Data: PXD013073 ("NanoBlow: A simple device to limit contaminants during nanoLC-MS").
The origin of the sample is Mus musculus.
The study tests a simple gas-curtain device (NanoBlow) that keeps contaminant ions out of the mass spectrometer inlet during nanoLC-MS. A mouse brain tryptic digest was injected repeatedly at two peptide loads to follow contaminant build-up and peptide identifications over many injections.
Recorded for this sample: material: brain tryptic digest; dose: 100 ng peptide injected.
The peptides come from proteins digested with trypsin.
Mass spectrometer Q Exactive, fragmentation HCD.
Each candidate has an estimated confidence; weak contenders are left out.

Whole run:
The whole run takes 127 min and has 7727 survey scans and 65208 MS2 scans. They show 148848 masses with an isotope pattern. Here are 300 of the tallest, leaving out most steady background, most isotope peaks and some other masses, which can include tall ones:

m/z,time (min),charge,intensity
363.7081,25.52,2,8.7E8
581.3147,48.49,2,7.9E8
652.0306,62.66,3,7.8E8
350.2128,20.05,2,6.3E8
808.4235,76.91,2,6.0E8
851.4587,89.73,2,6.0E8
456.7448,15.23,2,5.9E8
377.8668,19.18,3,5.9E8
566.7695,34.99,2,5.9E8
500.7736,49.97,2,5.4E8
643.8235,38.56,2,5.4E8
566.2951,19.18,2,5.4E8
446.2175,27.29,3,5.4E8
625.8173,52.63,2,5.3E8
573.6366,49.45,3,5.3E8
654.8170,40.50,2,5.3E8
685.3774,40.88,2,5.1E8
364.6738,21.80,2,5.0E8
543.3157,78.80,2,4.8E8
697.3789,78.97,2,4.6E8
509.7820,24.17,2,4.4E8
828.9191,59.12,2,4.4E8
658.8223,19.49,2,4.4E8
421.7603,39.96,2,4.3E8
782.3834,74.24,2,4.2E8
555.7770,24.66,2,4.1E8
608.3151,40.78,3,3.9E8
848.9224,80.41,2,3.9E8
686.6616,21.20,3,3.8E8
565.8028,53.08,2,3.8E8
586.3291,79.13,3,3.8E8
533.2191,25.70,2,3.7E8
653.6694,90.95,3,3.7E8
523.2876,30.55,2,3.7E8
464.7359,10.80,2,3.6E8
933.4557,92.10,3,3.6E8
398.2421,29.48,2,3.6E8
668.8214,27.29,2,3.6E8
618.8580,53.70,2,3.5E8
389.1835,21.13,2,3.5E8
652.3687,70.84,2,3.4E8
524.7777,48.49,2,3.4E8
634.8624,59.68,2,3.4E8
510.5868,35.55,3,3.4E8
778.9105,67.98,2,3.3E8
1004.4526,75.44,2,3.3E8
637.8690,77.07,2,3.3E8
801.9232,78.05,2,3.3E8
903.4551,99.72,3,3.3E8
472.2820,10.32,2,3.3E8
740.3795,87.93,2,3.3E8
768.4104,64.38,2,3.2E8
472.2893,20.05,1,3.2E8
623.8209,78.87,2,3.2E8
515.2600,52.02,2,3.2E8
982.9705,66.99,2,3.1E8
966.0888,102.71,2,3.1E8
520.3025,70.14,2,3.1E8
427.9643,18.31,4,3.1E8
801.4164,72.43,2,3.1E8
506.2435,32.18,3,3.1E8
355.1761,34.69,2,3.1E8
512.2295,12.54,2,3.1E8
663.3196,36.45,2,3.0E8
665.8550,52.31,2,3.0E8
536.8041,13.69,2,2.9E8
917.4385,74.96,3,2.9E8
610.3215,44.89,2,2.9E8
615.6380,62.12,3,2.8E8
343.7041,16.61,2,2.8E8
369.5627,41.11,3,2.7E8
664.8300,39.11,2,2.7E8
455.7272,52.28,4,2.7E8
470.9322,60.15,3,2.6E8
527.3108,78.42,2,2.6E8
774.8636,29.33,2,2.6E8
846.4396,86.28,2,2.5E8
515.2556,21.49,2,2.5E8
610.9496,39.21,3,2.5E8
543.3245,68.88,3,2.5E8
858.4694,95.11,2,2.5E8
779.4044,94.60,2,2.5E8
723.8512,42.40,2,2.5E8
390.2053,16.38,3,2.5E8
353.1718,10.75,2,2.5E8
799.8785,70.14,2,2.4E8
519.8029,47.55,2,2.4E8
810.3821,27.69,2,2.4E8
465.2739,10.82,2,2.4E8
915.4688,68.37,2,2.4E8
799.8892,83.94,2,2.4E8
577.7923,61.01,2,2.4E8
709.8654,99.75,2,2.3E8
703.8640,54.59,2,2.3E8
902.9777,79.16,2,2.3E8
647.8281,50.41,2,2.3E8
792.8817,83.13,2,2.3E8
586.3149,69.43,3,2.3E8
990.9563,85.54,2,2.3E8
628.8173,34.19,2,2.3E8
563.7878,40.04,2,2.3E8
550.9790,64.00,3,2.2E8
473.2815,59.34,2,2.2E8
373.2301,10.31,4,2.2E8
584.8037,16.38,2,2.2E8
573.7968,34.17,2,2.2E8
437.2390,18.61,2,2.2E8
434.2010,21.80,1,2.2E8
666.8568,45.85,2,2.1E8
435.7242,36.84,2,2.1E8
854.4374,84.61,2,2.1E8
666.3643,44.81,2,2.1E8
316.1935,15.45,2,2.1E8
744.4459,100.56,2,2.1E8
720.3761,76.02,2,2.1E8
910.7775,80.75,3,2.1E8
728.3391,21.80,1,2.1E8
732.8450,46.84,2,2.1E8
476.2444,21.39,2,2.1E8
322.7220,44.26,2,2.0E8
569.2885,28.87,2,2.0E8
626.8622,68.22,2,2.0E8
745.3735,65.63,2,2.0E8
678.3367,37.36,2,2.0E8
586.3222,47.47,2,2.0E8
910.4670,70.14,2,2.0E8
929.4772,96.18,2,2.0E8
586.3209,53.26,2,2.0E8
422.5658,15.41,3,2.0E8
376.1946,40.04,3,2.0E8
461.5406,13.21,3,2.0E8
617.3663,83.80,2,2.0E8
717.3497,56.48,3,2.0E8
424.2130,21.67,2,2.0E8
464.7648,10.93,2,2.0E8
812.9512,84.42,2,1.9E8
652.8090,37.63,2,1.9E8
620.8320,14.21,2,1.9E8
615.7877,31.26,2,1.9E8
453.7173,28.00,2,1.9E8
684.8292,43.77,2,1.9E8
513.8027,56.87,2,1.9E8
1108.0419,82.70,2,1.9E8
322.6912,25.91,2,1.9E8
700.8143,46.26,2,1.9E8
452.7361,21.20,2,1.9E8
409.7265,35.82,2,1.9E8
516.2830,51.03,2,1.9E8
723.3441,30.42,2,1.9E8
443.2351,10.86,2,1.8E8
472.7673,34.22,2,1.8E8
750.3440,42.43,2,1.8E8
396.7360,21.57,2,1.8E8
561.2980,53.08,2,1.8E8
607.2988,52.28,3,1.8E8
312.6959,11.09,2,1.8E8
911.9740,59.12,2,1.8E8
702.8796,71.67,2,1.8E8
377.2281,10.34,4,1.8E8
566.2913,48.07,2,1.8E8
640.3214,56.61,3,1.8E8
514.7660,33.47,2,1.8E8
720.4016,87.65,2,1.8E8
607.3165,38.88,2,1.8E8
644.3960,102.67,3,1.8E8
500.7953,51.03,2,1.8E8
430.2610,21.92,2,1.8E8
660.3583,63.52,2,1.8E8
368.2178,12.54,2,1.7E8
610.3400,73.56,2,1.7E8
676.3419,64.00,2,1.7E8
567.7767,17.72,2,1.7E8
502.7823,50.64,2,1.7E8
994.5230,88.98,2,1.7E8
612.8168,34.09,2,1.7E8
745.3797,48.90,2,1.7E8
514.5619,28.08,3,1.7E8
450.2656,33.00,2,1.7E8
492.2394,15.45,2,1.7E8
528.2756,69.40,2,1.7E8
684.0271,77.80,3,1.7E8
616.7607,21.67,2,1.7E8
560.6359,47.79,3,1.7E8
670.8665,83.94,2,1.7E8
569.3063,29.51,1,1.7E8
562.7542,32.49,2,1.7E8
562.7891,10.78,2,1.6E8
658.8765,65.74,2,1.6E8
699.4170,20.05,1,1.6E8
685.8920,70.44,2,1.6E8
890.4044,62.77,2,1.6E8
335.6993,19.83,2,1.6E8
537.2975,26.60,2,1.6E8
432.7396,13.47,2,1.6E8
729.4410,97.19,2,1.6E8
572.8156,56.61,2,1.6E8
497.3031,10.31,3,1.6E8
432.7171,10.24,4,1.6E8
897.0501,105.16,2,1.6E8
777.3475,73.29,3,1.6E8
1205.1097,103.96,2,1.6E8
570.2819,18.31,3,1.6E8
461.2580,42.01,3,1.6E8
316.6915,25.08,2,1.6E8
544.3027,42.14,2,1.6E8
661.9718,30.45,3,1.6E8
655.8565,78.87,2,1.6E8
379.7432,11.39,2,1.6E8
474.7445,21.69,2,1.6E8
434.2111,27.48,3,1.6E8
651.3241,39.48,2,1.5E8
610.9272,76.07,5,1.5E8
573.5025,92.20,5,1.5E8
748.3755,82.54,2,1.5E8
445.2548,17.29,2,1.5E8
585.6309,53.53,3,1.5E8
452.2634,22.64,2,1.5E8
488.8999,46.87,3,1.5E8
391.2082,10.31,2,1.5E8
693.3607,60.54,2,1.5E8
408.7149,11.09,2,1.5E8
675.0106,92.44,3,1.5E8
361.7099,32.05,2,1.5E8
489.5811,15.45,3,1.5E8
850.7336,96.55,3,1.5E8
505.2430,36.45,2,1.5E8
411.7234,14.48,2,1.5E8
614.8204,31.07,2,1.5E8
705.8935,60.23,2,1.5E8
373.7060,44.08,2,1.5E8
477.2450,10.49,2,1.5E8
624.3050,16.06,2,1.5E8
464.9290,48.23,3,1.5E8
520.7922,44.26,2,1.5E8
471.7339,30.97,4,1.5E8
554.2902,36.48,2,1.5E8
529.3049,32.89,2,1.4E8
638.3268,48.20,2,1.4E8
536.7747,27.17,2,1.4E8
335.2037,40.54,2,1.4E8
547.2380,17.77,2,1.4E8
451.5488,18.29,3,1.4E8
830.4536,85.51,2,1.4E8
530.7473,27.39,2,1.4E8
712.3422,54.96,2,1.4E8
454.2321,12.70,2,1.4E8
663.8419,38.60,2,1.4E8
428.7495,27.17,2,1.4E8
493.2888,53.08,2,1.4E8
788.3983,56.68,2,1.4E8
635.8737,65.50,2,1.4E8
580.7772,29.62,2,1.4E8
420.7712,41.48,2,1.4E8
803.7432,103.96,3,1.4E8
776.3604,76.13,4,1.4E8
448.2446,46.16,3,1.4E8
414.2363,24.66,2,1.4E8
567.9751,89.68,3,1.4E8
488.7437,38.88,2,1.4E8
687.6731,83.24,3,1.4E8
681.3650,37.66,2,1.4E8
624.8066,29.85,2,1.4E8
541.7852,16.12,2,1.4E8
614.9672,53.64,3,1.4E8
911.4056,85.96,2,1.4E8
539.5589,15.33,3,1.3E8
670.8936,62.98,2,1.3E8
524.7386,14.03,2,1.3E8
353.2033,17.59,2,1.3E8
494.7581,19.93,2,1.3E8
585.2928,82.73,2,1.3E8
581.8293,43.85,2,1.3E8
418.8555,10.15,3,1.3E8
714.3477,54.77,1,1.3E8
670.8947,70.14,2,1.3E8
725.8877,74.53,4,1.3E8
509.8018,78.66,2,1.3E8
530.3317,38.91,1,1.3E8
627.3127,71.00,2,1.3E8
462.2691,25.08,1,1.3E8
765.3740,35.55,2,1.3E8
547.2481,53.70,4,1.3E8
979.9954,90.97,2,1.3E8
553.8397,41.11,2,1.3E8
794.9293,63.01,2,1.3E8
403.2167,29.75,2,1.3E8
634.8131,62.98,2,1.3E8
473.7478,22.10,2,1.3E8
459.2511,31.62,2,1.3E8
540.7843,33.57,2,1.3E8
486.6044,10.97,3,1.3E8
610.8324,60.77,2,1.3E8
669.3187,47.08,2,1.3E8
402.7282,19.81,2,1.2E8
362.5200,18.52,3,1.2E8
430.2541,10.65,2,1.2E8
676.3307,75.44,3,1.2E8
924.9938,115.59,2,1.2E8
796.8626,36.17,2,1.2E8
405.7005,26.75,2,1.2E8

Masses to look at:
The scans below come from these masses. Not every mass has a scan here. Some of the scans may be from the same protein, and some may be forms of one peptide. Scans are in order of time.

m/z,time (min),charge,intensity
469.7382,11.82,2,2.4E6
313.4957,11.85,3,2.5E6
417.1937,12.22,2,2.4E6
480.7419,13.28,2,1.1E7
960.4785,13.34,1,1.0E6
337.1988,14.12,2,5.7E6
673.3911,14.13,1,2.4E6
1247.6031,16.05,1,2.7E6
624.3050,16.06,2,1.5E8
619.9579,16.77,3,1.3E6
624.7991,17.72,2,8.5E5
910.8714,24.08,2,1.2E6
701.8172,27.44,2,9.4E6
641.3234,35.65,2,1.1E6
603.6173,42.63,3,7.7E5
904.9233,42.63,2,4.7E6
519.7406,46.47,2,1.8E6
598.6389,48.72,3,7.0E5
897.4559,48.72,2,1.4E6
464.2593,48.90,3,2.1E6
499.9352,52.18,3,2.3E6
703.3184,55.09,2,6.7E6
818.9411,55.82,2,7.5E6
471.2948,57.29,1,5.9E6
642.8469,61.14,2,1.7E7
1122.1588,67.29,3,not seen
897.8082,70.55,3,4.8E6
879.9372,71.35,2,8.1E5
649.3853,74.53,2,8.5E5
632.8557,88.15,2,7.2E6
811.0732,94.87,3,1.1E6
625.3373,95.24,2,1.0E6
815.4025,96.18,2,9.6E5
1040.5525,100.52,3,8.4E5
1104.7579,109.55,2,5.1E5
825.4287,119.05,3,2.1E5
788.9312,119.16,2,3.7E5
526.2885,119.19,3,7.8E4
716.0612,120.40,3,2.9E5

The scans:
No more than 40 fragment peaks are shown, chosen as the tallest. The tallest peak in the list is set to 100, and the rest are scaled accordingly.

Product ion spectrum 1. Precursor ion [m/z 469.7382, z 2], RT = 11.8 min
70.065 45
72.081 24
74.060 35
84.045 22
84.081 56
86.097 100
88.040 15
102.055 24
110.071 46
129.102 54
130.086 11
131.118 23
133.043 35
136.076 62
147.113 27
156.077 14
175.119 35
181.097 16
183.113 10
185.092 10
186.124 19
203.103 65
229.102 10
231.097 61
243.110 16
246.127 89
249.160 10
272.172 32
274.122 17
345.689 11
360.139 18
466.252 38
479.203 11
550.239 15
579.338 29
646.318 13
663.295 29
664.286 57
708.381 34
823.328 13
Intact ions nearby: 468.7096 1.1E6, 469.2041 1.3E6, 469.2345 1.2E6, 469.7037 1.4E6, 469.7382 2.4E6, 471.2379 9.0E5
Hits: {"TEELGHPR": 0.99}
From: Inorganic pyrophosphatase 2, mitochondrial (Ppa2, Q91VM9)
Peak assignments: 70.065 -> immonium P, 74.060 -> a(1), 84.045 -> immonium E-H2O, 86.097 -> immonium L/I, 102.055 -> immonium E, 110.071 -> immonium H, 175.119 -> y(1), 203.103 -> a(2), 231.097 -> b(2), 272.172 -> y(2), 345.689 -> y(6)-H2O^2, 360.139 -> b(3), 466.252 -> y(4), 579.338 -> y(5), 708.381 -> y(6)

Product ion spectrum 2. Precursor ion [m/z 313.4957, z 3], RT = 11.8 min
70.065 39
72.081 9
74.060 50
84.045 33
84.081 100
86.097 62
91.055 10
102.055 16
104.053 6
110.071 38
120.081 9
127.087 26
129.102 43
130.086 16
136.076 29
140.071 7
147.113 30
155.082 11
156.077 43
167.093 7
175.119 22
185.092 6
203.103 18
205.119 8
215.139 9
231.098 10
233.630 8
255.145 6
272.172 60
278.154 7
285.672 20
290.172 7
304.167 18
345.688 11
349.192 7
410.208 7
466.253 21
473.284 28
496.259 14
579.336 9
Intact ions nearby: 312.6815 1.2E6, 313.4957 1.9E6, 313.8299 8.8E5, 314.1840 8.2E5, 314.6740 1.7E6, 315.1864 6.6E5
Same neutral mass as scan 1, in a different charge state and at about the same time. Shared peaks include scan 1's b(2), y(1), y(2), y(4) and y(5).
Hits: {"TEELGHPR": 0.99}
From: Inorganic pyrophosphatase 2, mitochondrial (Ppa2, Q91VM9)
Peak assignments: 70.065 -> immonium P, 74.060 -> a(1), 84.045 -> immonium E-H2O, 86.097 -> immonium L/I, 102.055 -> immonium E, 110.071 -> immonium H, 175.119 -> y(1), 203.103 -> a(2), 205.119 -> y(3)^2, 231.098 -> b(2), 233.630 -> y(4)^2, 255.145 -> y(2)-NH3, 272.172 -> y(2), 290.172 -> y(5)^2, 345.688 -> y(6)-H2O^2, 410.208 -> y(7)-H2O^2, 466.253 -> y(4), 579.336 -> y(5)

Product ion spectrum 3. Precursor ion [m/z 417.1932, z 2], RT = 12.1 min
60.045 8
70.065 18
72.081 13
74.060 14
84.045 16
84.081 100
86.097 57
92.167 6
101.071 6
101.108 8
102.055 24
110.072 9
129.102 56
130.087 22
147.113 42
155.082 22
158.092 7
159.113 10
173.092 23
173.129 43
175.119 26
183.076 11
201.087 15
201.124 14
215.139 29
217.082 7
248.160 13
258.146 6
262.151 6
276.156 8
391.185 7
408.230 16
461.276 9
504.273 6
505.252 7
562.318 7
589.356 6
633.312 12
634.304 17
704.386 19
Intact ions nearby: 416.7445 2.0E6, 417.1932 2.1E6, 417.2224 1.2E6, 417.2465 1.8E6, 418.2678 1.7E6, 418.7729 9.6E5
Hits: {"EAELDEK": 0.90}
From: Isoform 7 of Ankyrin-2 (Ank2, Q8C8R3-7)
Peak assignments: 84.045 -> immonium E-H2O, 84.081 -> immonium K-NH3, 86.097 -> immonium L/I, 101.108 -> immonium K, 102.055 -> a(1), 129.102 -> y(1)-H2O, 130.087 -> y(1)-NH3, 147.113 -> y(1), 173.092 -> a(2), 183.076 -> b(2)-H2O, 201.087 -> b(2), 258.146 -> y(2)-H2O, 276.156 -> y(2), 391.185 -> y(3), 504.273 -> y(4), 633.312 -> y(5)

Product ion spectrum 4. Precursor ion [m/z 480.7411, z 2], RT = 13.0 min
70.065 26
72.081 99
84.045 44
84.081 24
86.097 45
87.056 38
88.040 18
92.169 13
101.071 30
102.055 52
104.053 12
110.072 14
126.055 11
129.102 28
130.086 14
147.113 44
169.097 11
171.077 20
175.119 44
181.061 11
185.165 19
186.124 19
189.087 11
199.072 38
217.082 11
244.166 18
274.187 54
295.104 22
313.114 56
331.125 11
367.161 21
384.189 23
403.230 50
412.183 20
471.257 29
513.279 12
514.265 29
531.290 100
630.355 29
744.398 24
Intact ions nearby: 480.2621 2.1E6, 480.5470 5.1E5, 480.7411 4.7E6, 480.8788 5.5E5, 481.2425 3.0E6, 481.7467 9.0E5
Hits: {"ESNVQEVR": 0.99}
From: Serine/threonine-protein phosphatase 2A catalytic subunit alpha isoform (Ppp2ca, P63330) (or a close relative)
Peak assignments: 72.081 -> immonium V, 84.045 -> immonium E-H2O, 87.056 -> immonium N, 101.071 -> immonium Q, 102.055 -> a(1), 175.119 -> y(1), 189.087 -> a(2), 199.072 -> b(2)-H2O, 217.082 -> b(2), 274.187 -> y(2), 313.114 -> b(3)-H2O, 331.125 -> b(3), 403.230 -> y(3), 412.183 -> b(4)-H2O, 513.279 -> y(4)-H2O, 514.265 -> y(4)-NH3, 531.290 -> y(4), 630.355 -> y(5), 744.398 -> y(6)

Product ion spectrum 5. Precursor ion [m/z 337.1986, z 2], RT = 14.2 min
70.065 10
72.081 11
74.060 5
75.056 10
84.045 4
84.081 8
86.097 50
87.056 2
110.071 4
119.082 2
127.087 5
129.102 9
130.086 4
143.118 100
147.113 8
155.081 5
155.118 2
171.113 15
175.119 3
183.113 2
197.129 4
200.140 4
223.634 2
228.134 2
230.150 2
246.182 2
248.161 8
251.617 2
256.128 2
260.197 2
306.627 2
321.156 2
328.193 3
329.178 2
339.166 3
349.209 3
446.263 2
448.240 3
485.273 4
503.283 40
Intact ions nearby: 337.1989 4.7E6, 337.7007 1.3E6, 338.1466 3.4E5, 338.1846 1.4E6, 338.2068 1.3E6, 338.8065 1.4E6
Hits: {"GIGPTTK": 0.98}
From: Tenascin-R (Tnr, Q8BYI9)
Peak assignments: 70.065 -> immonium P, 74.060 -> immonium T, 84.081 -> immonium K-NH3, 86.097 -> immonium L/I, 127.087 -> int GP-CO, 129.102 -> y(1)-H2O, 130.086 -> y(1)-NH3, 143.118 -> a(2), 147.113 -> y(1), 155.081 -> int GP, 171.113 -> b(2), 200.140 -> a(3), 223.634 -> y(4)^2, 228.134 -> b(3), 230.150 -> y(2)-H2O, 248.161 -> y(2), 256.128 -> int GPT, 328.193 -> parent-H2O^2, 349.209 -> y(3), 446.263 -> y(4), 485.273 -> y(5)-H2O, 503.283 -> y(5)

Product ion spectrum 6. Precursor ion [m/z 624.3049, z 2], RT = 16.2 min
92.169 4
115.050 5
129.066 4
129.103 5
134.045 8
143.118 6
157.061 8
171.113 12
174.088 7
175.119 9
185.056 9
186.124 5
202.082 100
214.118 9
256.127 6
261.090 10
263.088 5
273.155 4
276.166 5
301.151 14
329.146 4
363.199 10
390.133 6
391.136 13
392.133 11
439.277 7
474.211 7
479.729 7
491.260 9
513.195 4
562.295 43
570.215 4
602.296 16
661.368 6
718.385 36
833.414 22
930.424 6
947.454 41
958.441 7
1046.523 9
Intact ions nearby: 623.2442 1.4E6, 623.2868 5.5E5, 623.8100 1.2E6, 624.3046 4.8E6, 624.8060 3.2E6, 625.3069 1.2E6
Hits: {"SNVNDGVAQSTR": 0.99}
From: Triosephosphate isomerase (Tpi1, P17751)
Peak assignments: 143.118 -> int VA-CO, 171.113 -> int VA, 174.088 -> a(2), 175.119 -> y(1), 185.056 -> b(2)-NH3, 186.124 -> int NV-CO, 202.082 -> b(2), 214.118 -> int NV, 273.155 -> a(3), 276.166 -> y(2), 301.151 -> b(3), 329.146 -> int VND, 363.199 -> y(3), 491.260 -> y(4), 513.195 -> b(5)-NH3, 562.295 -> y(5), 570.215 -> b(6)-NH3, 661.368 -> y(6), 718.385 -> y(7), 833.414 -> y(8), 930.424 -> y(9)-NH3, 947.454 -> y(9), 1046.523 -> y(10)

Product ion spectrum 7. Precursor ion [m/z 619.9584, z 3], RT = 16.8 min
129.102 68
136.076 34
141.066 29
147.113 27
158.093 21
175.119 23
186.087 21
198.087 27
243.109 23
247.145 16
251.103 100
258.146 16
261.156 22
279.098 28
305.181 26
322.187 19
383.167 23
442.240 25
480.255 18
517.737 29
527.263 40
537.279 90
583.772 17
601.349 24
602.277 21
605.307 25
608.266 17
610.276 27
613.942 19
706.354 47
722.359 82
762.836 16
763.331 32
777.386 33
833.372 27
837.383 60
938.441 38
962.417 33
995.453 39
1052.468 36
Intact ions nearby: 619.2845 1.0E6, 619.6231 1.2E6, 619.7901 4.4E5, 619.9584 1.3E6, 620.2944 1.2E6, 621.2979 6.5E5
Hits: {"KTDYESAGNNATYHGTK via the M+1 peak": 0.50, "KTDYESAGDNATYHGTK": 0.40}
Another sequence also explains some of the peaks.
Peak assignments, taking the likeliest candidate: 129.102 -> y(1)-H2O, 136.076 -> immonium Y, 147.113 -> y(1), 305.181 -> y(3), 442.240 -> y(4), 602.277 -> y(12)-NH3^2, 605.307 -> y(5), 613.942 -> parent-NH3^3, 706.354 -> y(6), 777.386 -> y(7)

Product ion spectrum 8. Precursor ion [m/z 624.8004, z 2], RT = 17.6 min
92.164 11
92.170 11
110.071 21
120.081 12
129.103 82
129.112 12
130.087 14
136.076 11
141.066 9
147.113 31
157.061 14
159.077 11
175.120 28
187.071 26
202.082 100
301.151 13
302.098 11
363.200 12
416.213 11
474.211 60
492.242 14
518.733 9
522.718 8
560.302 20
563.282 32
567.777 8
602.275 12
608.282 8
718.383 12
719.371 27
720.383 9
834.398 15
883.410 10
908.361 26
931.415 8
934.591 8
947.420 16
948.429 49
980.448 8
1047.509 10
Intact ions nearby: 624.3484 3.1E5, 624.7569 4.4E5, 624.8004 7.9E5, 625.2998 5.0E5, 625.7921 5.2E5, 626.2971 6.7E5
Against scan 6, this peptide measures about 0.99 Da heavier. The peaks in common include scan 6's b(2), b(3), y(1) and y(3). Shifted by that mass: scan 6's y(4) to 492.242, y(5) to 563.282, y(7) to 719.371, y(8) to 834.398, y(10) to 1047.509.
Hits: {"SNVNDGVAQ(deam)STR": 0.99}
From: Triosephosphate isomerase (Tpi1, P17751)
Peak assignments: 175.120 -> y(1), 202.082 -> b(2), 301.151 -> b(3), 363.200 -> y(3), 492.242 -> y(4), 563.282 -> y(5), 719.371 -> y(7), 834.398 -> y(8), 931.415 -> y(9)-NH3, 1047.509 -> y(10)

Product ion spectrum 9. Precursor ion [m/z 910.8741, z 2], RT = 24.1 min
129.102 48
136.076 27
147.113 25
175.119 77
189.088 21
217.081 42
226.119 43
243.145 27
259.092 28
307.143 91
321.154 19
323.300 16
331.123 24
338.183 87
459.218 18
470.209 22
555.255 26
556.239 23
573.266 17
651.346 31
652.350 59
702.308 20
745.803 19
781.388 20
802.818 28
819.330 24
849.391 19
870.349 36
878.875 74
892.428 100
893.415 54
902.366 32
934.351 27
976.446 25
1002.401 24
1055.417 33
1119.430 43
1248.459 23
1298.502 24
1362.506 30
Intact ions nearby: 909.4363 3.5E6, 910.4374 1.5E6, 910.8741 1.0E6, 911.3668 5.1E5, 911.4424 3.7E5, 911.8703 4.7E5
Hits: {"SENKNEGQDAM(ox)MYC(cam)K": 0.50, "SENKNEGQDAMM(ox)YC(cam)K": 0.45}
Same sequence; the site is what is uncertain.
From: Neuroplastin (Nptn, P97300)
Peak assignments, taking the likeliest candidate: 129.102 -> y(1)-H2O, 136.076 -> immonium Y, 147.113 -> y(1), 189.088 -> a(2), 217.081 -> b(2), 243.145 -> int NK, 307.143 -> y(2), 331.123 -> b(3), 459.218 -> b(4), 470.209 -> y(3), 555.255 -> b(5)-H2O, 556.239 -> b(5)-NH3, 573.266 -> b(5), 702.308 -> b(6), 745.803 -> y(12)^2, 802.818 -> y(13)^2, 819.330 -> y(6), 870.349 -> b(8)-NH3, 902.366 -> parent-NH3^2, 934.351 -> y(7), 1002.401 -> b(9), 1119.430 -> y(9), 1248.459 -> y(10), 1362.506 -> y(11)

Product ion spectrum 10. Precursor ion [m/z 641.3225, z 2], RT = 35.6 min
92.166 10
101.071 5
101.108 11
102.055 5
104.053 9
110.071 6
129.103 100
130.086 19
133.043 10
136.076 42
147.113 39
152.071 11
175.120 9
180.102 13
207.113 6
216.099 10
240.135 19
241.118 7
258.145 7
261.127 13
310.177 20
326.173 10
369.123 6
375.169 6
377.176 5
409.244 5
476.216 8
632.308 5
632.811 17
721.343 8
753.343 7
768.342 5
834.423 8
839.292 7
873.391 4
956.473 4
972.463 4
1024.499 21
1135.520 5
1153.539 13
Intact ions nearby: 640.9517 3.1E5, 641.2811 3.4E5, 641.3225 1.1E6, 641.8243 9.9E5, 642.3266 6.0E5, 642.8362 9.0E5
Hits: {"KESVHVYYEK": 0.85, "another sequence or form": 0.15}
From: Ceramide kinase-like (Cerkl, A2AQH1)
Peak assignments: 101.108 -> a(1), 102.055 -> immonium E, 110.071 -> immonium H, 129.103 -> y(1)-H2O, 130.086 -> y(1)-NH3, 136.076 -> immonium Y, 147.113 -> y(1), 240.135 -> b(2)-H2O, 241.118 -> b(2)-NH3, 258.145 -> b(2), 632.308 -> parent-H2O^2, 632.811 -> parent-NH3^2, 1024.499 -> y(8), 1135.520 -> b(9), 1153.539 -> y(9)

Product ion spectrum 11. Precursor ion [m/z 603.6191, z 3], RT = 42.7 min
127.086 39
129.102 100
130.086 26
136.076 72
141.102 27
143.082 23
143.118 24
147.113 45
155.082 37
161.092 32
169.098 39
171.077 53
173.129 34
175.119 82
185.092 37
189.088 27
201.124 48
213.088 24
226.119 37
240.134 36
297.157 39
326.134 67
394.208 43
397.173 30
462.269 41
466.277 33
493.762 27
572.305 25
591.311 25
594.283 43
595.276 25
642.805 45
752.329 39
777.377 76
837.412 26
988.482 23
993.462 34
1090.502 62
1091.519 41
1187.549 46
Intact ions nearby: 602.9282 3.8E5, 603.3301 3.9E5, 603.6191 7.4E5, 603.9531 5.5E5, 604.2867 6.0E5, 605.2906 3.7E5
Hits: {"(ac)-ADPAAGPPPSEGEESTVR": 0.99}
From: Protein kinase C beta type (Prkcb, P68404)
Peak assignments: 175.119 -> y(1), 226.119 -> int AGP, 240.134 -> int PAA, 297.157 -> int PAAG, 326.134 -> b(3), 394.208 -> int PAAGP, 397.173 -> b(4), 462.269 -> y(4), 591.311 -> y(5), 594.283 -> y(11)^2, 642.805 -> y(12)^2, 777.377 -> y(7), 993.462 -> y(9), 1090.502 -> y(10), 1187.549 -> y(11)

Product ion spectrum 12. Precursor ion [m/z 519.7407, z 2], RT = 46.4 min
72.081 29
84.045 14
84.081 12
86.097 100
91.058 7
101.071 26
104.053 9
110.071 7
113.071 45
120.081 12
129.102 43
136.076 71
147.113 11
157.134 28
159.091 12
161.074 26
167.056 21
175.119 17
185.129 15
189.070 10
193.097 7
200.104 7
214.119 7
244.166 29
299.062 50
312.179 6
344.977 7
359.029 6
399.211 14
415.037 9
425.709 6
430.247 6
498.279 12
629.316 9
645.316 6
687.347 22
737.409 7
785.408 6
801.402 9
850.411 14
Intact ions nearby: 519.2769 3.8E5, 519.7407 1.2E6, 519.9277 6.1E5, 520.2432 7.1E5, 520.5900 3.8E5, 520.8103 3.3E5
Hits: {"GMYGAEWPK": 0.99}
From: Glycolipid transfer protein (Gltp, Q9JL62)
Peak assignments: 84.045 -> immonium E-H2O, 84.081 -> immonium K-NH3, 104.053 -> immonium M, 129.102 -> y(1)-H2O, 136.076 -> immonium Y, 147.113 -> y(1), 159.091 -> immonium W, 161.074 -> a(2), 189.070 -> b(2), 244.166 -> y(2), 425.709 -> y(7)^2, 430.247 -> y(3), 687.347 -> y(6), 850.411 -> y(7)

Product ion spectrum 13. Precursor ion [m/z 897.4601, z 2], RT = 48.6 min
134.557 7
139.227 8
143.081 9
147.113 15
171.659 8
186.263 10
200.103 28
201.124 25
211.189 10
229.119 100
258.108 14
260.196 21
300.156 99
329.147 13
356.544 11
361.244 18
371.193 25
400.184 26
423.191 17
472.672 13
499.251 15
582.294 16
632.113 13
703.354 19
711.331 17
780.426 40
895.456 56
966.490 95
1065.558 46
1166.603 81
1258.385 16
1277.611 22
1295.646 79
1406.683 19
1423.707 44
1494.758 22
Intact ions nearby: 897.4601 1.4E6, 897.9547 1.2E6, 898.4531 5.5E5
Hits: {"VEAAQETVADYQQTIK": 0.99}
From: Dynactin subunit 1 (Dctn1, O08788)
Peak assignments: 143.081 -> int AA, 147.113 -> y(1), 200.103 -> int AQ, 201.124 -> a(2), 229.119 -> b(2), 258.108 -> int QE, 260.196 -> y(2), 300.156 -> b(3), 329.147 -> int AQE, 361.244 -> y(3), 371.193 -> b(4), 400.184 -> int EAAQ, 499.251 -> b(5), 703.354 -> y(12)-H2O^2, 711.331 -> b(7)-H2O, 780.426 -> y(6), 895.456 -> y(7), 966.490 -> y(8), 1065.558 -> y(9), 1166.603 -> y(10), 1295.646 -> y(11), 1406.683 -> y(12)-NH3, 1423.707 -> y(12), 1494.758 -> y(13)

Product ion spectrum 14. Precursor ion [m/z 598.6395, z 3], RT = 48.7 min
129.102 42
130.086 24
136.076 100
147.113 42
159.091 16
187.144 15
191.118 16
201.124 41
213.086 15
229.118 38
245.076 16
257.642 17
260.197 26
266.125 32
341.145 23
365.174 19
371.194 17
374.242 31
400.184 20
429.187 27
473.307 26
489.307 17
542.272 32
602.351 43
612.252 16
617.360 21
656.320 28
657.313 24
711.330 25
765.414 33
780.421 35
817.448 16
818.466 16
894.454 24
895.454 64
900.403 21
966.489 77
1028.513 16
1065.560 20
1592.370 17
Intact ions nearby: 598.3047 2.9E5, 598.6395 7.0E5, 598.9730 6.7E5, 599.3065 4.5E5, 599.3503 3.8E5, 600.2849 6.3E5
Same neutral mass as scan 13, in a different charge state and at about the same time. Recurring here: scan 13's b(2), b(4), y(1), y(2), y(6), y(7), y(8) and y(9).
Hits: {"VEAAQETVADYQQTIK": 0.99}
From: Dynactin subunit 1 (Dctn1, O08788)
Peak assignments: 129.102 -> y(1)-H2O, 130.086 -> y(1)-NH3, 136.076 -> immonium Y, 147.113 -> y(1), 201.124 -> a(2), 229.118 -> b(2), 260.197 -> y(2), 371.194 -> b(4), 400.184 -> int EAAQ, 489.307 -> y(4), 617.360 -> y(5), 711.330 -> b(7)-H2O, 780.421 -> y(6), 895.454 -> y(7), 966.489 -> y(8), 1065.560 -> y(9)

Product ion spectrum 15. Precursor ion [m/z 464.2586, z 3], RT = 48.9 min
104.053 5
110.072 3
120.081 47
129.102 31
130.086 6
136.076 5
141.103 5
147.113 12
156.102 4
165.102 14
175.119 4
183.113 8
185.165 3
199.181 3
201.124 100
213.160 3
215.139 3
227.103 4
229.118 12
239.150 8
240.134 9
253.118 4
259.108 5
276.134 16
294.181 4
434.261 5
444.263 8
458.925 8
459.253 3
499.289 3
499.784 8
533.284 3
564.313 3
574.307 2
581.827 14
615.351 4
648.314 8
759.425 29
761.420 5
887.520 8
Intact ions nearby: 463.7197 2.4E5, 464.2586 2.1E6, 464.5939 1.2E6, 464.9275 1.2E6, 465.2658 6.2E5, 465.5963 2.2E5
Hits: {"DLFQKPEVSTVK": 0.90}
From: Heat shock 70 kDa protein 12A (Hspa12a, Q8K0U4)
Peak assignments: 120.081 -> immonium F, 129.102 -> y(1)-H2O, 130.086 -> y(1)-NH3, 147.113 -> y(1), 201.124 -> a(2), 227.103 -> int PE, 229.118 -> b(2), 276.134 -> int FQ, 434.261 -> y(4), 444.263 -> y(8)^2, 499.289 -> y(9)-H2O^2, 499.784 -> y(9)-NH3^2, 581.827 -> y(10)^2, 759.425 -> y(7), 887.520 -> y(8)

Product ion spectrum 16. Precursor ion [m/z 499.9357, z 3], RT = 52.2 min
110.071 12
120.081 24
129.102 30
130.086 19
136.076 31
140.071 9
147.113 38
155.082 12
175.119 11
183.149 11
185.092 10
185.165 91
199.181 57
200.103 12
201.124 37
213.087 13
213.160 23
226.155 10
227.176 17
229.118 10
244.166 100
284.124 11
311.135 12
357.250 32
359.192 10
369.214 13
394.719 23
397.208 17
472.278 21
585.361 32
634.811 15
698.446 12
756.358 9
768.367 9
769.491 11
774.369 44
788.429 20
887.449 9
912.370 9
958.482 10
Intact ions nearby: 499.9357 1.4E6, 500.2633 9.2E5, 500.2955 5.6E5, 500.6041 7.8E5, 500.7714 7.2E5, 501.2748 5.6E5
Hits: {"LVQAQYWHDPIK": 0.85, "another sequence or form": 0.15}
From: Palmitoyl-protein thioesterase 1 (Ppt1, O88531)
Peak assignments: 110.071 -> immonium H, 129.102 -> y(1)-H2O, 130.086 -> y(1)-NH3, 136.076 -> immonium Y, 147.113 -> y(1), 185.165 -> a(2), 213.160 -> b(2), 357.250 -> y(3), 472.278 -> y(4), 634.811 -> y(10)-NH3^2, 958.482 -> y(7)

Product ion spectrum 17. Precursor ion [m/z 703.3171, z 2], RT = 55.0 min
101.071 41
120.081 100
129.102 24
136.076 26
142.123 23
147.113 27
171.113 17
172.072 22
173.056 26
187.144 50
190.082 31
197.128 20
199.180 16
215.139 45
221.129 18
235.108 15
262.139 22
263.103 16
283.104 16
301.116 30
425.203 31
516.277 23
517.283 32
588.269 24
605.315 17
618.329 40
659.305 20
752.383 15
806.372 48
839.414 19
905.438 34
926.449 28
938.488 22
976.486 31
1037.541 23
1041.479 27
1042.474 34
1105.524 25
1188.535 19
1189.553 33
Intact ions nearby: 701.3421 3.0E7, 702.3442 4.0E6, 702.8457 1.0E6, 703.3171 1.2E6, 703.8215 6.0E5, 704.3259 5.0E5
Hits: {"DGQEAVFAYYDK": 0.99}
From: Tenascin-R (Tnr, Q8BYI9)
Peak assignments: 101.071 -> immonium Q, 120.081 -> immonium F, 129.102 -> y(1)-H2O, 136.076 -> immonium Y, 147.113 -> y(1), 171.113 -> int AV, 173.056 -> b(2), 235.108 -> int AY, 262.139 -> y(2), 283.104 -> b(3)-H2O, 301.116 -> b(3), 425.203 -> y(3), 588.269 -> y(4), 659.305 -> y(5), 806.372 -> y(6), 905.438 -> y(7), 976.486 -> y(8), 1105.524 -> y(9)

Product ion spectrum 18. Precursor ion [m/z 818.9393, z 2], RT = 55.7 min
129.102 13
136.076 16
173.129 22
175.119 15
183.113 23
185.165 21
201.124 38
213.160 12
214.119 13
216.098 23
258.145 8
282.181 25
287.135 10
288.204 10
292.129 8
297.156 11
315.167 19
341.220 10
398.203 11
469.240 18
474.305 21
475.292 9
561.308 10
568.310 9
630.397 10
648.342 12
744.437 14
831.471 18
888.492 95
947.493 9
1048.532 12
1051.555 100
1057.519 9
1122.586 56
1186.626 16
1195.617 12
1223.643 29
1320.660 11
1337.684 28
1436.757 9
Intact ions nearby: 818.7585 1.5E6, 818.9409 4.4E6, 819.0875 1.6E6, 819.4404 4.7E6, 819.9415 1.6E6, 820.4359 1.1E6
Hits: {"VTVNTAYGSNGVSVLR": 0.99}
From: Neuroplastin (Nptn, P97300)
Peak assignments: 136.076 -> immonium Y, 173.129 -> a(2), 175.119 -> y(1), 183.113 -> b(2)-H2O, 185.165 -> int VL-CO, 201.124 -> b(2), 213.160 -> int VL, 214.119 -> int VN, 216.098 -> int NT, 282.181 -> b(3)-H2O, 287.135 -> int NTA, 288.204 -> y(2), 292.129 -> int AYG, 474.305 -> y(4), 568.310 -> b(6)-H2O, 630.397 -> y(6), 744.437 -> y(7), 831.471 -> y(8), 888.492 -> y(9), 1051.555 -> y(10), 1122.586 -> y(11), 1223.643 -> y(12), 1320.660 -> y(13)-NH3, 1337.684 -> y(13), 1436.757 -> y(14)
Probable second peptide in the scan: VTNGAFTGEISPGM(ox)IK, charge 2, m/z 819.42; its peaks: 315.167 -> b(3), 561.308 -> y(5), 648.342 -> y(6), 947.493 -> y(9), 1048.532 -> y(10)

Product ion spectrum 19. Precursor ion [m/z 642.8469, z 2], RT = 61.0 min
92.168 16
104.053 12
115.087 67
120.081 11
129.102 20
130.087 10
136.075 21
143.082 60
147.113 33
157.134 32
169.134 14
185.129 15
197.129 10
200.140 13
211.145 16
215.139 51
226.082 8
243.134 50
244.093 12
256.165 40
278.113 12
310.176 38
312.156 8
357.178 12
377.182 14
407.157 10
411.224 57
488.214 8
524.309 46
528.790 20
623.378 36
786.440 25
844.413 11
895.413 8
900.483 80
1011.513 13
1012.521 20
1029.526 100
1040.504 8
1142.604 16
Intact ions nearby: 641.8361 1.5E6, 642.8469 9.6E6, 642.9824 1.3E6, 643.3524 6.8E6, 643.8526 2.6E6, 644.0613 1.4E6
Hits: {"AAIENYVLTYK": 0.99}
From: Tenascin-R (Tnr, Q8BYI9)
Peak assignments: 115.087 -> a(2), 129.102 -> y(1)-H2O, 130.087 -> y(1)-NH3, 136.075 -> immonium Y, 143.082 -> b(2), 147.113 -> y(1), 157.134 -> int AI-CO, 185.129 -> int AI, 197.129 -> int LT-H2O, 215.139 -> int LT, 226.082 -> int EN-H2O, 243.134 -> int IE, 244.093 -> int EN, 256.165 -> b(3), 278.113 -> int NY, 310.176 -> y(2), 357.178 -> int IEN, 377.182 -> int NYV, 407.157 -> int ENY, 411.224 -> y(3), 524.309 -> y(4), 623.378 -> y(5), 786.440 -> y(6), 900.483 -> y(7), 1011.513 -> y(8)-H2O, 1029.526 -> y(8), 1142.604 -> y(9)

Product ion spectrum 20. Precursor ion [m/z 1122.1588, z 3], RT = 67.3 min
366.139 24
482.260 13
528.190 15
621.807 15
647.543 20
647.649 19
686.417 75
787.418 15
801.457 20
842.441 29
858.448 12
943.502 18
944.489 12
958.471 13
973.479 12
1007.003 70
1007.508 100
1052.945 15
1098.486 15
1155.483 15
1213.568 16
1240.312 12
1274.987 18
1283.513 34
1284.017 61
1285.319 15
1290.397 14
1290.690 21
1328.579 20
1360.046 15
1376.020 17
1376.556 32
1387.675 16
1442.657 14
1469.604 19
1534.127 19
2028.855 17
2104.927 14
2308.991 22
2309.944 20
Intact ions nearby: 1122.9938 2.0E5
Hits: {"IALESVGQPEEQMESGN(deam)C(cam)SGGDDDWTHLSSK": 0.35, "IALESVGQPEEQ(deam)MESGNC(cam)SGGDDDWTHLSSK": 0.15, "another sequence or form": 0.50}
Same sequence; the site is what is uncertain.
From: Sequestosome-1 (Sqstm1, Q64337), if the peptide is right
Peak assignments, taking the likeliest candidate: 858.448 -> y(7), 973.479 -> y(8), 1007.508 -> b(10)-NH3, 1274.987 -> y(23)-H2O^2, 1284.017 -> y(23)^2, 1376.556 -> y(25)^2, 1469.604 -> y(27)^2, 1534.127 -> y(28)^2, 2104.927 -> b(20)

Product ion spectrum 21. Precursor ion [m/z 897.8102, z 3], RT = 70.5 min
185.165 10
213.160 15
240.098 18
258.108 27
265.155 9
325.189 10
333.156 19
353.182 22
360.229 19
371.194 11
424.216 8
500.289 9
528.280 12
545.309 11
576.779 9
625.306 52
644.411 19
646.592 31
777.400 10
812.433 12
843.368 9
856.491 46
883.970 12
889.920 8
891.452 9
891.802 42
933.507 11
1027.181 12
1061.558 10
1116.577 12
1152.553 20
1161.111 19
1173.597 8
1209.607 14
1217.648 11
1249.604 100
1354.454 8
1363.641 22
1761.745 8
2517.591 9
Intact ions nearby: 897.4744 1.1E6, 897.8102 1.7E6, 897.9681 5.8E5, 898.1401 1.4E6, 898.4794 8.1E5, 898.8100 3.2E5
Hits: {"EQLAQQQ(deam)VHVEMDVAKPDLTAALR": 0.15, "EQLAQQ(deam)QVHVEMDVAKPDLTAALR": 0.10, "another sequence or form": 0.75}
Same sequence; the site is what is uncertain.
From: Glial fibrillary acidic protein (Gfap, P03995), if the peptide is right
Peak assignments, taking the likeliest candidate: 240.098 -> b(2)-H2O, 258.108 -> b(2), 353.182 -> b(3)-H2O, 371.194 -> b(3), 424.216 -> b(4)-H2O, 644.411 -> y(6), 856.491 -> y(8), 891.802 -> parent-H2O^3, 1061.558 -> y(19)^2, 1116.577 -> y(20)-H2O^2, 1161.111 -> y(21)^2, 1217.648 -> y(22)^2

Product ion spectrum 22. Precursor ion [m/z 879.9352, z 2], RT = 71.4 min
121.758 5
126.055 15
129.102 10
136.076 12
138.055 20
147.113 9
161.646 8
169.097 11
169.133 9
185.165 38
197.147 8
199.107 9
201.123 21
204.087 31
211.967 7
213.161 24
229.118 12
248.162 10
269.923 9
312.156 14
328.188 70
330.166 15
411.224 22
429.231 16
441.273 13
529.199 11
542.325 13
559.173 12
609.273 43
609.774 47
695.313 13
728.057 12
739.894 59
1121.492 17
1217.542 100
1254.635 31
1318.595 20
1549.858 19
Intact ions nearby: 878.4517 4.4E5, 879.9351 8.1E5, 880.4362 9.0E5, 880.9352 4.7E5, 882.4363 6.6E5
Hits: {"VIDLTPPWEHYC(cam)TK": 0.90}
From: Auxilin (Dnajc6, Q80TZ3)
Peak assignments: 129.102 -> y(1)-H2O, 136.076 -> immonium Y, 147.113 -> y(1), 185.165 -> a(2), 199.107 -> int TP, 201.123 -> int ID-CO, 213.161 -> b(2), 229.118 -> int ID, 248.162 -> y(2), 312.156 -> int DLT-H2O, 328.188 -> b(3), 330.166 -> int DLT, 441.273 -> b(4), 542.325 -> b(5), 609.273 -> y(9)^2, 609.774 -> y(9)^2 isotope, 1217.542 -> y(9), 1318.595 -> y(10)

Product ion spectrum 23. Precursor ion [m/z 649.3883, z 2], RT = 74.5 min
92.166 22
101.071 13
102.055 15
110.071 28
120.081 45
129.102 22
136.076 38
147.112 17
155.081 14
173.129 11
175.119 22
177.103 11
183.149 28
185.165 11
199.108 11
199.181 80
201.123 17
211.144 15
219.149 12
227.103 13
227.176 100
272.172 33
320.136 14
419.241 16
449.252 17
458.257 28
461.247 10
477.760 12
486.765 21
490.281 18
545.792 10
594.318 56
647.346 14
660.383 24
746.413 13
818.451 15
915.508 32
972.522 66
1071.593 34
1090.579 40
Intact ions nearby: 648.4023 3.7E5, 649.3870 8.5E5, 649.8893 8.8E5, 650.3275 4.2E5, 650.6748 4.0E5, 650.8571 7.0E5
Hits: {"ILVGPGTGIAPFR": 0.99}
From: Nitric oxide synthase 1 (Nos1, Q9Z0J4) (or a close relative)
Peak assignments: 120.081 -> immonium F, 155.081 -> int GP, 175.119 -> y(1), 199.181 -> a(2), 227.176 -> b(2), 419.241 -> y(3), 449.252 -> y(9)-H2O^2, 458.257 -> y(9)^2, 477.760 -> y(10)-H2O^2, 486.765 -> y(10)^2, 490.281 -> y(4), 660.383 -> y(6), 818.451 -> y(8), 915.508 -> y(9), 972.522 -> y(10), 1071.593 -> y(11)

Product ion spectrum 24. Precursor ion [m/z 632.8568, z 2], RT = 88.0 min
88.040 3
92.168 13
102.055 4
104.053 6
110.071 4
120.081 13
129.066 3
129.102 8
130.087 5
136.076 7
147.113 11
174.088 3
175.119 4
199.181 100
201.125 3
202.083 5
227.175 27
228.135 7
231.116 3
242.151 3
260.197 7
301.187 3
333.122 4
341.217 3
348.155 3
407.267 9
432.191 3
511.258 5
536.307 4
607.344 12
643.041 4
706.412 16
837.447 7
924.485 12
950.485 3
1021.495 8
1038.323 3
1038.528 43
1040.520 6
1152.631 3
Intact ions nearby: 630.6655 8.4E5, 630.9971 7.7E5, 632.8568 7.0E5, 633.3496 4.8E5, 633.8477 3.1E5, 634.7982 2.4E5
Hits: {"LINSMVAEFLK": 0.99}
From: Adenylyl cyclase-associated protein 2 (Cap2, Q9CYT6)
Peak assignments: 102.055 -> immonium E, 104.053 -> immonium M, 120.081 -> immonium F, 129.102 -> y(1)-H2O, 130.087 -> y(1)-NH3, 147.113 -> y(1), 174.088 -> int NS-CO, 199.181 -> a(2), 202.083 -> int NS, 227.175 -> b(2), 228.135 -> int IN, 231.116 -> int MV, 260.197 -> y(2), 333.122 -> int NSM, 341.217 -> b(3), 348.155 -> int AEF, 407.267 -> y(3), 432.191 -> int NSMV, 511.258 -> y(9)-NH3^2, 536.307 -> y(4), 607.344 -> y(5), 706.412 -> y(6), 837.447 -> y(7), 924.485 -> y(8), 1021.495 -> y(9)-NH3, 1038.528 -> y(9)

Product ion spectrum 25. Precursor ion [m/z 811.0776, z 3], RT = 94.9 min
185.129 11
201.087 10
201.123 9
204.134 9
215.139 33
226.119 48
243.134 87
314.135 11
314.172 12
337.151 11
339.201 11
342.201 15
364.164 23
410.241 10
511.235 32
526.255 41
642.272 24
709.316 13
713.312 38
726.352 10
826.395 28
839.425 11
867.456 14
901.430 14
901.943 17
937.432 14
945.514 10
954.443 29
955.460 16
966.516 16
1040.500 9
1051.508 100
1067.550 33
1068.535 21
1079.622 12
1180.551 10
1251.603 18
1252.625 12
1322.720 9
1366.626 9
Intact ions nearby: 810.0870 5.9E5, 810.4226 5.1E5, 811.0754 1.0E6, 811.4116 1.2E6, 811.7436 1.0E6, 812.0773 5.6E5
Hits: {"LEVPTDGNAGLLAEPQIAMFC(cam)GK": 0.99}
From: Amyloid-beta precursor protein (App, P12023)
Peak assignments: 185.129 -> int LA, 201.087 -> int AE, 204.134 -> y(2), 215.139 -> a(2), 226.119 -> int PQ, 243.134 -> b(2), 314.135 -> int PTD, 314.172 -> int LAE, 339.201 -> int PQI, 342.201 -> b(3), 364.164 -> y(3), 410.241 -> int PQIA, 511.235 -> y(4), 526.255 -> y(9)^2, 642.272 -> y(5), 713.312 -> y(6), 826.395 -> b(8), 937.432 -> b(10)-NH3, 954.443 -> b(10), 1051.508 -> y(9), 1067.550 -> b(11), 1180.551 -> y(10), 1251.603 -> y(11)

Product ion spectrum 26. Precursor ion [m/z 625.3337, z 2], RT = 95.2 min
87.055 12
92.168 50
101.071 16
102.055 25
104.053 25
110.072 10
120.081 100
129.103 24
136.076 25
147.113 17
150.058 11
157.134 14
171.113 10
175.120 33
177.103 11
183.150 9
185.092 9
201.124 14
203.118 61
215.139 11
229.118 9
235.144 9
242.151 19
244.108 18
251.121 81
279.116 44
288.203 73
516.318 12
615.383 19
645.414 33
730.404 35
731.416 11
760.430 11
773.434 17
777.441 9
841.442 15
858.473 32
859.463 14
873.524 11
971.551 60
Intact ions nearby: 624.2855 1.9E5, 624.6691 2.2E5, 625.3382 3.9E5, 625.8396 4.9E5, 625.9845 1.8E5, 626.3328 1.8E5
Hits: {"FMLQDVLDLR": 0.65, "FMLQDVIDLR": 0.35}
The I/L forms fit the peaks equally well.
From: Eukaryotic translation initiation factor 4 gamma 1 (Eif4g1, Q6NZJ6) (or a close relative)
Peak assignments, taking the likeliest candidate: 101.071 -> immonium Q, 104.053 -> immonium M, 120.081 -> immonium F, 175.120 -> y(1), 201.124 -> int LD-CO, 229.118 -> int LD, 242.151 -> int LQ, 251.121 -> a(2), 279.116 -> b(2), 288.203 -> y(2), 516.318 -> y(4), 615.383 -> y(5), 730.404 -> y(6), 841.442 -> y(7)-NH3, 858.473 -> y(7), 971.551 -> y(8)

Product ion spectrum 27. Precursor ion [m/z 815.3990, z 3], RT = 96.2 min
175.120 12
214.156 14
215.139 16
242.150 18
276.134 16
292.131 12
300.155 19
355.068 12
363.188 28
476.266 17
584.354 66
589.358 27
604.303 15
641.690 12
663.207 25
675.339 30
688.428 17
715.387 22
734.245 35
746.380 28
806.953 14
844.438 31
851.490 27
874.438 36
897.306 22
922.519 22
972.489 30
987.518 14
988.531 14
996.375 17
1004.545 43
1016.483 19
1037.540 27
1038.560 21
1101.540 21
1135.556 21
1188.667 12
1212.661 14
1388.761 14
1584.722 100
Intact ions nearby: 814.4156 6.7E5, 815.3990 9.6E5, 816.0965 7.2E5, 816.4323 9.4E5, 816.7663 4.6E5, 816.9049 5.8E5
Hits: {"LEGLSENTDYTVLLQAAQEATR with a sodium ion in place of a proton (+21.982 Da) (unlocalised)": 0.40, "another sequence or form": 0.60}
From: Tenascin-R (Tnr, Q8BYI9), if the peptide is right
Peak assignments: 175.120 -> y(1), 215.139 -> a(2), 300.155 -> b(3), 604.303 -> y(5), 675.339 -> y(6), 746.380 -> y(7), 874.438 -> y(8), 987.518 -> y(9), 1016.483 -> y(18)^2, 1101.540 -> y(20)^2

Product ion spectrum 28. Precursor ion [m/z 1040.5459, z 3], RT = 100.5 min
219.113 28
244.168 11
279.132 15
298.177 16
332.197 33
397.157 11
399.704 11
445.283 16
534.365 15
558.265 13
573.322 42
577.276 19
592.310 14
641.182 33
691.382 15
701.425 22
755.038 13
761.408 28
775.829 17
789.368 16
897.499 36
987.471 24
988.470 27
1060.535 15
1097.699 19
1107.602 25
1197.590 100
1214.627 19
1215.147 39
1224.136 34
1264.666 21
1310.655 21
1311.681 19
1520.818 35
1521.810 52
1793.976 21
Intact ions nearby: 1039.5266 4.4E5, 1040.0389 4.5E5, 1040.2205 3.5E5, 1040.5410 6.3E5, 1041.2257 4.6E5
Hits: {"AFLLM(ox)VSQYQQ(deam)PQENEVAVLLKPISEK": 0.40, "AFLLM(ox)VSQYQ(deam)QPQENEVAVLLKPISEK": 0.35, "AFLLM(ox)VSQ(deam)YQQPQENEVAVLLKPISEK": 0.10, "another sequence or form": 0.15}
Same sequence; the site is what is uncertain.
From: Adenylyl cyclase-associated protein 2 (Cap2, Q9CYT6)
Peak assignments, taking the likeliest candidate: 219.113 -> b(2), 298.177 -> int PIS, 332.197 -> b(3), 445.283 -> b(4), 573.322 -> y(5), 592.310 -> b(5), 691.382 -> b(6), 701.425 -> y(6), 897.499 -> y(16)^2, 1097.699 -> y(10), 1107.602 -> y(19)^2, 1197.590 -> b(10), 1215.147 -> y(21)^2, 1264.666 -> y(22)^2, 1793.976 -> y(16)

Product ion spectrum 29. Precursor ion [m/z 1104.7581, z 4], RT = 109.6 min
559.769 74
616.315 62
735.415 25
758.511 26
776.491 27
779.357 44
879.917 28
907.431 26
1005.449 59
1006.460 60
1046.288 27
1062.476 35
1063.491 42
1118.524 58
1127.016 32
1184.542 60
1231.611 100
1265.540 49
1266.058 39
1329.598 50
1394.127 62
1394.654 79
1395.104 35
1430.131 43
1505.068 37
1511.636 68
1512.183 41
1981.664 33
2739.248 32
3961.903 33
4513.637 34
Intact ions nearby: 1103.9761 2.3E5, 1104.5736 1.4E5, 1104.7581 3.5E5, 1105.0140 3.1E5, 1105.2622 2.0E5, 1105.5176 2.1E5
Hits: {"HPYFYAPELLYYAEQYN(deam)EILTQC(cam)C(cam)AEADKESC(cam)LTPK": 0.75, "HPYFYAPELLYYAEQYNEILTQC(cam)C(cam)AEADKESC(cam)LTPK via the M+1 peak": 0.05, "another sequence or form": 0.20}
Deamidation and a 13C precursor both add about 1 Da.
From: Albumin (Alb, P07724)
Peak assignments, taking the likeliest candidate: 559.769 -> b(9)^2, 616.315 -> b(10)^2, 779.357 -> b(6), 1005.449 -> b(8), 1006.460 -> b(8) isotope, 1062.476 -> y(18)^2, 1118.524 -> b(9), 1127.016 -> y(19)^2, 1184.542 -> y(20)^2, 1231.611 -> b(10), 1266.058 -> y(21)^2, 1394.654 -> b(11), 1430.131 -> y(24)^2, 1511.636 -> y(25)^2

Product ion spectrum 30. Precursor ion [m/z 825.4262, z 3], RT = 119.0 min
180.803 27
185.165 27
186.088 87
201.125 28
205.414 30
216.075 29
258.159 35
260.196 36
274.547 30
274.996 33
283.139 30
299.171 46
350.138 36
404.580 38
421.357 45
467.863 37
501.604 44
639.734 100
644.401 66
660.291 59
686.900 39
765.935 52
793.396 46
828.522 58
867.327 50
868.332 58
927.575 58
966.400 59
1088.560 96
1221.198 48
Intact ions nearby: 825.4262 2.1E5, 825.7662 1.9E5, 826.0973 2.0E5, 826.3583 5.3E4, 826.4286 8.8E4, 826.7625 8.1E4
Hits: {"NAIDDGC(cam)VVPGAGAVEVALAEALIK with a sodium ion in place of a proton (+21.982 Da) (unlocalised)": 0.40, "another sequence or form": 0.60}
From: T-complex protein 1 subunit zeta (Cct6a, P80317), if the peptide is right
Peak assignments: 186.088 -> b(2), 260.196 -> y(2), 283.139 -> int PGAG, 299.171 -> b(3), 644.401 -> y(6), 828.522 -> y(8), 867.327 -> b(8), 927.575 -> y(9), 966.400 -> b(9), 1088.560 -> y(22)^2

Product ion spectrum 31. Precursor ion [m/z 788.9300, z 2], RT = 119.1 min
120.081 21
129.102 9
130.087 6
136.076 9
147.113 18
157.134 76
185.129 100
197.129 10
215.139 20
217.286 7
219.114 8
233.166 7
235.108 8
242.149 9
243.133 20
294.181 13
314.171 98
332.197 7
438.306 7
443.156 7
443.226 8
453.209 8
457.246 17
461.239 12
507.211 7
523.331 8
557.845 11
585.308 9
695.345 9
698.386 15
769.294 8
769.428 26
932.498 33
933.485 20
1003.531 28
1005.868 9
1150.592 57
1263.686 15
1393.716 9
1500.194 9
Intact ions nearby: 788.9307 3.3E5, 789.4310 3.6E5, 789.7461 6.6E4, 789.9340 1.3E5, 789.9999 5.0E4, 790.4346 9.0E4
Hits: {"ALEIFAYALQYFK": 0.99}
From: Heat shock 70 kDa protein 12A (Hspa12a, Q8K0U4)
Peak assignments: 120.081 -> immonium F, 129.102 -> y(1)-H2O, 130.087 -> y(1)-NH3, 136.076 -> immonium Y, 147.113 -> y(1), 157.134 -> a(2), 185.129 -> b(2), 215.139 -> int LE-CO, 219.114 -> int FA, 235.108 -> int AY, 242.149 -> int LQ, 243.133 -> int LE, 294.181 -> y(2), 314.171 -> b(3), 332.197 -> int IFA, 457.246 -> y(3), 461.239 -> int EIFA, 585.308 -> y(4), 698.386 -> y(5), 769.428 -> y(6), 932.498 -> y(7), 1003.531 -> y(8), 1150.592 -> y(9), 1263.686 -> y(10)

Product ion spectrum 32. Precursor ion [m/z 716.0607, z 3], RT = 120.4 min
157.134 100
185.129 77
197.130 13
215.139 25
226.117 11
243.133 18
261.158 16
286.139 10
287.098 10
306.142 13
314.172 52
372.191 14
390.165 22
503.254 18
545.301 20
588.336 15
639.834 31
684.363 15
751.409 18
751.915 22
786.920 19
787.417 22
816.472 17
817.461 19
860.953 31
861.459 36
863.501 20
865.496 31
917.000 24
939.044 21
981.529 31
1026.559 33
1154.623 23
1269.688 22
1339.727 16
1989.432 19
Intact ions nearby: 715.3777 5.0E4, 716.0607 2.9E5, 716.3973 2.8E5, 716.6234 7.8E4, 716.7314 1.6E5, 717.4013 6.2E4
Against scan 31, the neutral mass is about 569.31 Da heavier. The peaks in common include scan 31's b(2) and b(3). Shifted by that mass: scan 31's y(2) to 863.501 (y(7) here), y(3) to 1026.559 (y(8) here), y(4) to 1154.623 (y(9) here).
Hits: {"ALEIFAYALQYFKEQALK": 0.90}
From: Heat shock 70 kDa protein 12A (Hspa12a, Q8K0U4)
Peak assignments: 157.134 -> a(2), 185.129 -> b(2), 215.139 -> int LE-CO, 243.133 -> int LE, 261.158 -> int IF, 314.172 -> b(3), 588.336 -> y(5), 751.409 -> y(12)^2, 751.915 -> y(12)^2 isotope, 786.920 -> y(13)^2, 787.417 -> y(13)^2 isotope, 861.459 -> b(8)-H2O, 863.501 -> y(7), 917.000 -> y(15)^2, 981.529 -> y(16)^2, 1026.559 -> y(8), 1154.623 -> y(9)

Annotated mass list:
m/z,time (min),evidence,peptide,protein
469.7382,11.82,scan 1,TEELGHPR,Ppa2
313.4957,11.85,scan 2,TEELGHPR,Ppa2
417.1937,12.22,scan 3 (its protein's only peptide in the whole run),EAELDEK,Ank2 (rests on one peptide)
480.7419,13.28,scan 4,ESNVQEVR,Ppp2ca (or a close relative)
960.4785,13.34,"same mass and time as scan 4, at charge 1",ESNVQEVR,Ppp2ca (or a close relative)
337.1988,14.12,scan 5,GIGPTTK,Tnr
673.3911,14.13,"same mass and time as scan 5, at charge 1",GIGPTTK,Tnr
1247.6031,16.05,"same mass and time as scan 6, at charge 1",SNVNDGVAQSTR,Tpi1
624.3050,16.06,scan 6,SNVNDGVAQSTR,Tpi1
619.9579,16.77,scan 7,KTDYESAGNNATYHGTK via the M+1 peak (uncertain),-
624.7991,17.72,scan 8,SNVNDGVAQ(deam)STR,Tpi1
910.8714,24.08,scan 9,SENKNEGQDAM(ox)MYC(cam)K (site uncertain),Nptn
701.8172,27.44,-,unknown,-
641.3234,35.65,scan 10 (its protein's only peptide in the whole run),KESVHVYYEK,Cerkl (rests on one peptide)
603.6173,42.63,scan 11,(ac)-ADPAAGPPPSEGEESTVR,Prkcb
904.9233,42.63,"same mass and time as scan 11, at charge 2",(ac)-ADPAAGPPPSEGEESTVR,Prkcb
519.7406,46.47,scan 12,GMYGAEWPK,Gltp
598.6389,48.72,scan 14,VEAAQETVADYQQTIK,Dctn1
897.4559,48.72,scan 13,VEAAQETVADYQQTIK,Dctn1
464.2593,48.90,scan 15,DLFQKPEVSTVK,Hspa12a
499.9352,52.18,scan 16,LVQAQYWHDPIK,Ppt1
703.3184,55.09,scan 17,DGQEAVFAYYDK,Tnr
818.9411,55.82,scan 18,VTVNTAYGSNGVSVLR,Nptn
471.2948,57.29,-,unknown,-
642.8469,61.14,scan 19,AAIENYVLTYK,Tnr
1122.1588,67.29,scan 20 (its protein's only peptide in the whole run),IALESVGQPEEQMESGN(deam)C(cam)SGGDDDWTHLSSK (only a guess),"Sqstm1, if the peptide is right (rests on one peptide)"
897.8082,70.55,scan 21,EQLAQQQ(deam)VHVEMDVAKPDLTAALR (only a guess),"Gfap, if the peptide is right"
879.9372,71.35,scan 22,VIDLTPPWEHYC(cam)TK,Dnajc6
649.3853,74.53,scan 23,ILVGPGTGIAPFR,Nos1 (or a close relative)
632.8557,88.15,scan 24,LINSMVAEFLK,Cap2
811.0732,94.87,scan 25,LEVPTDGNAGLLAEPQIAMFC(cam)GK,App
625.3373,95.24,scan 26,FMLQDVLDLR (I or L uncertain),Eif4g1 (or a close relative)
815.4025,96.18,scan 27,LEGLSENTDYTVLLQAAQEATR + a sodium ion in place of a proton (+21.982 Da) (site open) (only a guess),"Tnr, if the peptide is right"
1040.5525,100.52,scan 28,AFLLM(ox)VSQYQQ(deam)PQENEVAVLLKPISEK (site uncertain),Cap2
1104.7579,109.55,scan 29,HPYFYAPELLYYAEQYN(deam)EILTQC(cam)C(cam)AEADKESC(cam)LTPK (uncertain),Alb
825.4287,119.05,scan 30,NAIDDGC(cam)VVPGAGAVEVALAEALIK + a sodium ion in place of a proton (+21.982 Da) (site open) (only a guess),"Cct6a, if the peptide is right"
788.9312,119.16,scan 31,ALEIFAYALQYFK,Hspa12a
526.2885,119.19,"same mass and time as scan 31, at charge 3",ALEIFAYALQYFK,Hspa12a
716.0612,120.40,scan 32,ALEIFAYALQYFKEQALK,Hspa12a

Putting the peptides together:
- Scans 5, 17 and 19: 3 peptides of Tenascin-R (Tnr, Q8BYI9). These scans cover residues 644-650, 1066-1076 and 1232-1243 of its 1358 residues. Scan 27 may belong here too.
- Scans 9 and 18: 2 peptides of Neuroplastin (Nptn, P97300). These scans cover residues 87-102 and 245-259 of its 397 residues.
- Scans 15, 31 and 32: 3 peptides of Heat shock 70 kDa protein 12A (Hspa12a, Q8K0U4). These scans cover residues 165-182 and 465-476 of its 675 residues.
- Scans 24 and 28: 2 peptides of Adenylyl cyclase-associated protein 2 (Cap2, Q9CYT6). These scans cover residues 52-62 and 87-113 of its 476 residues.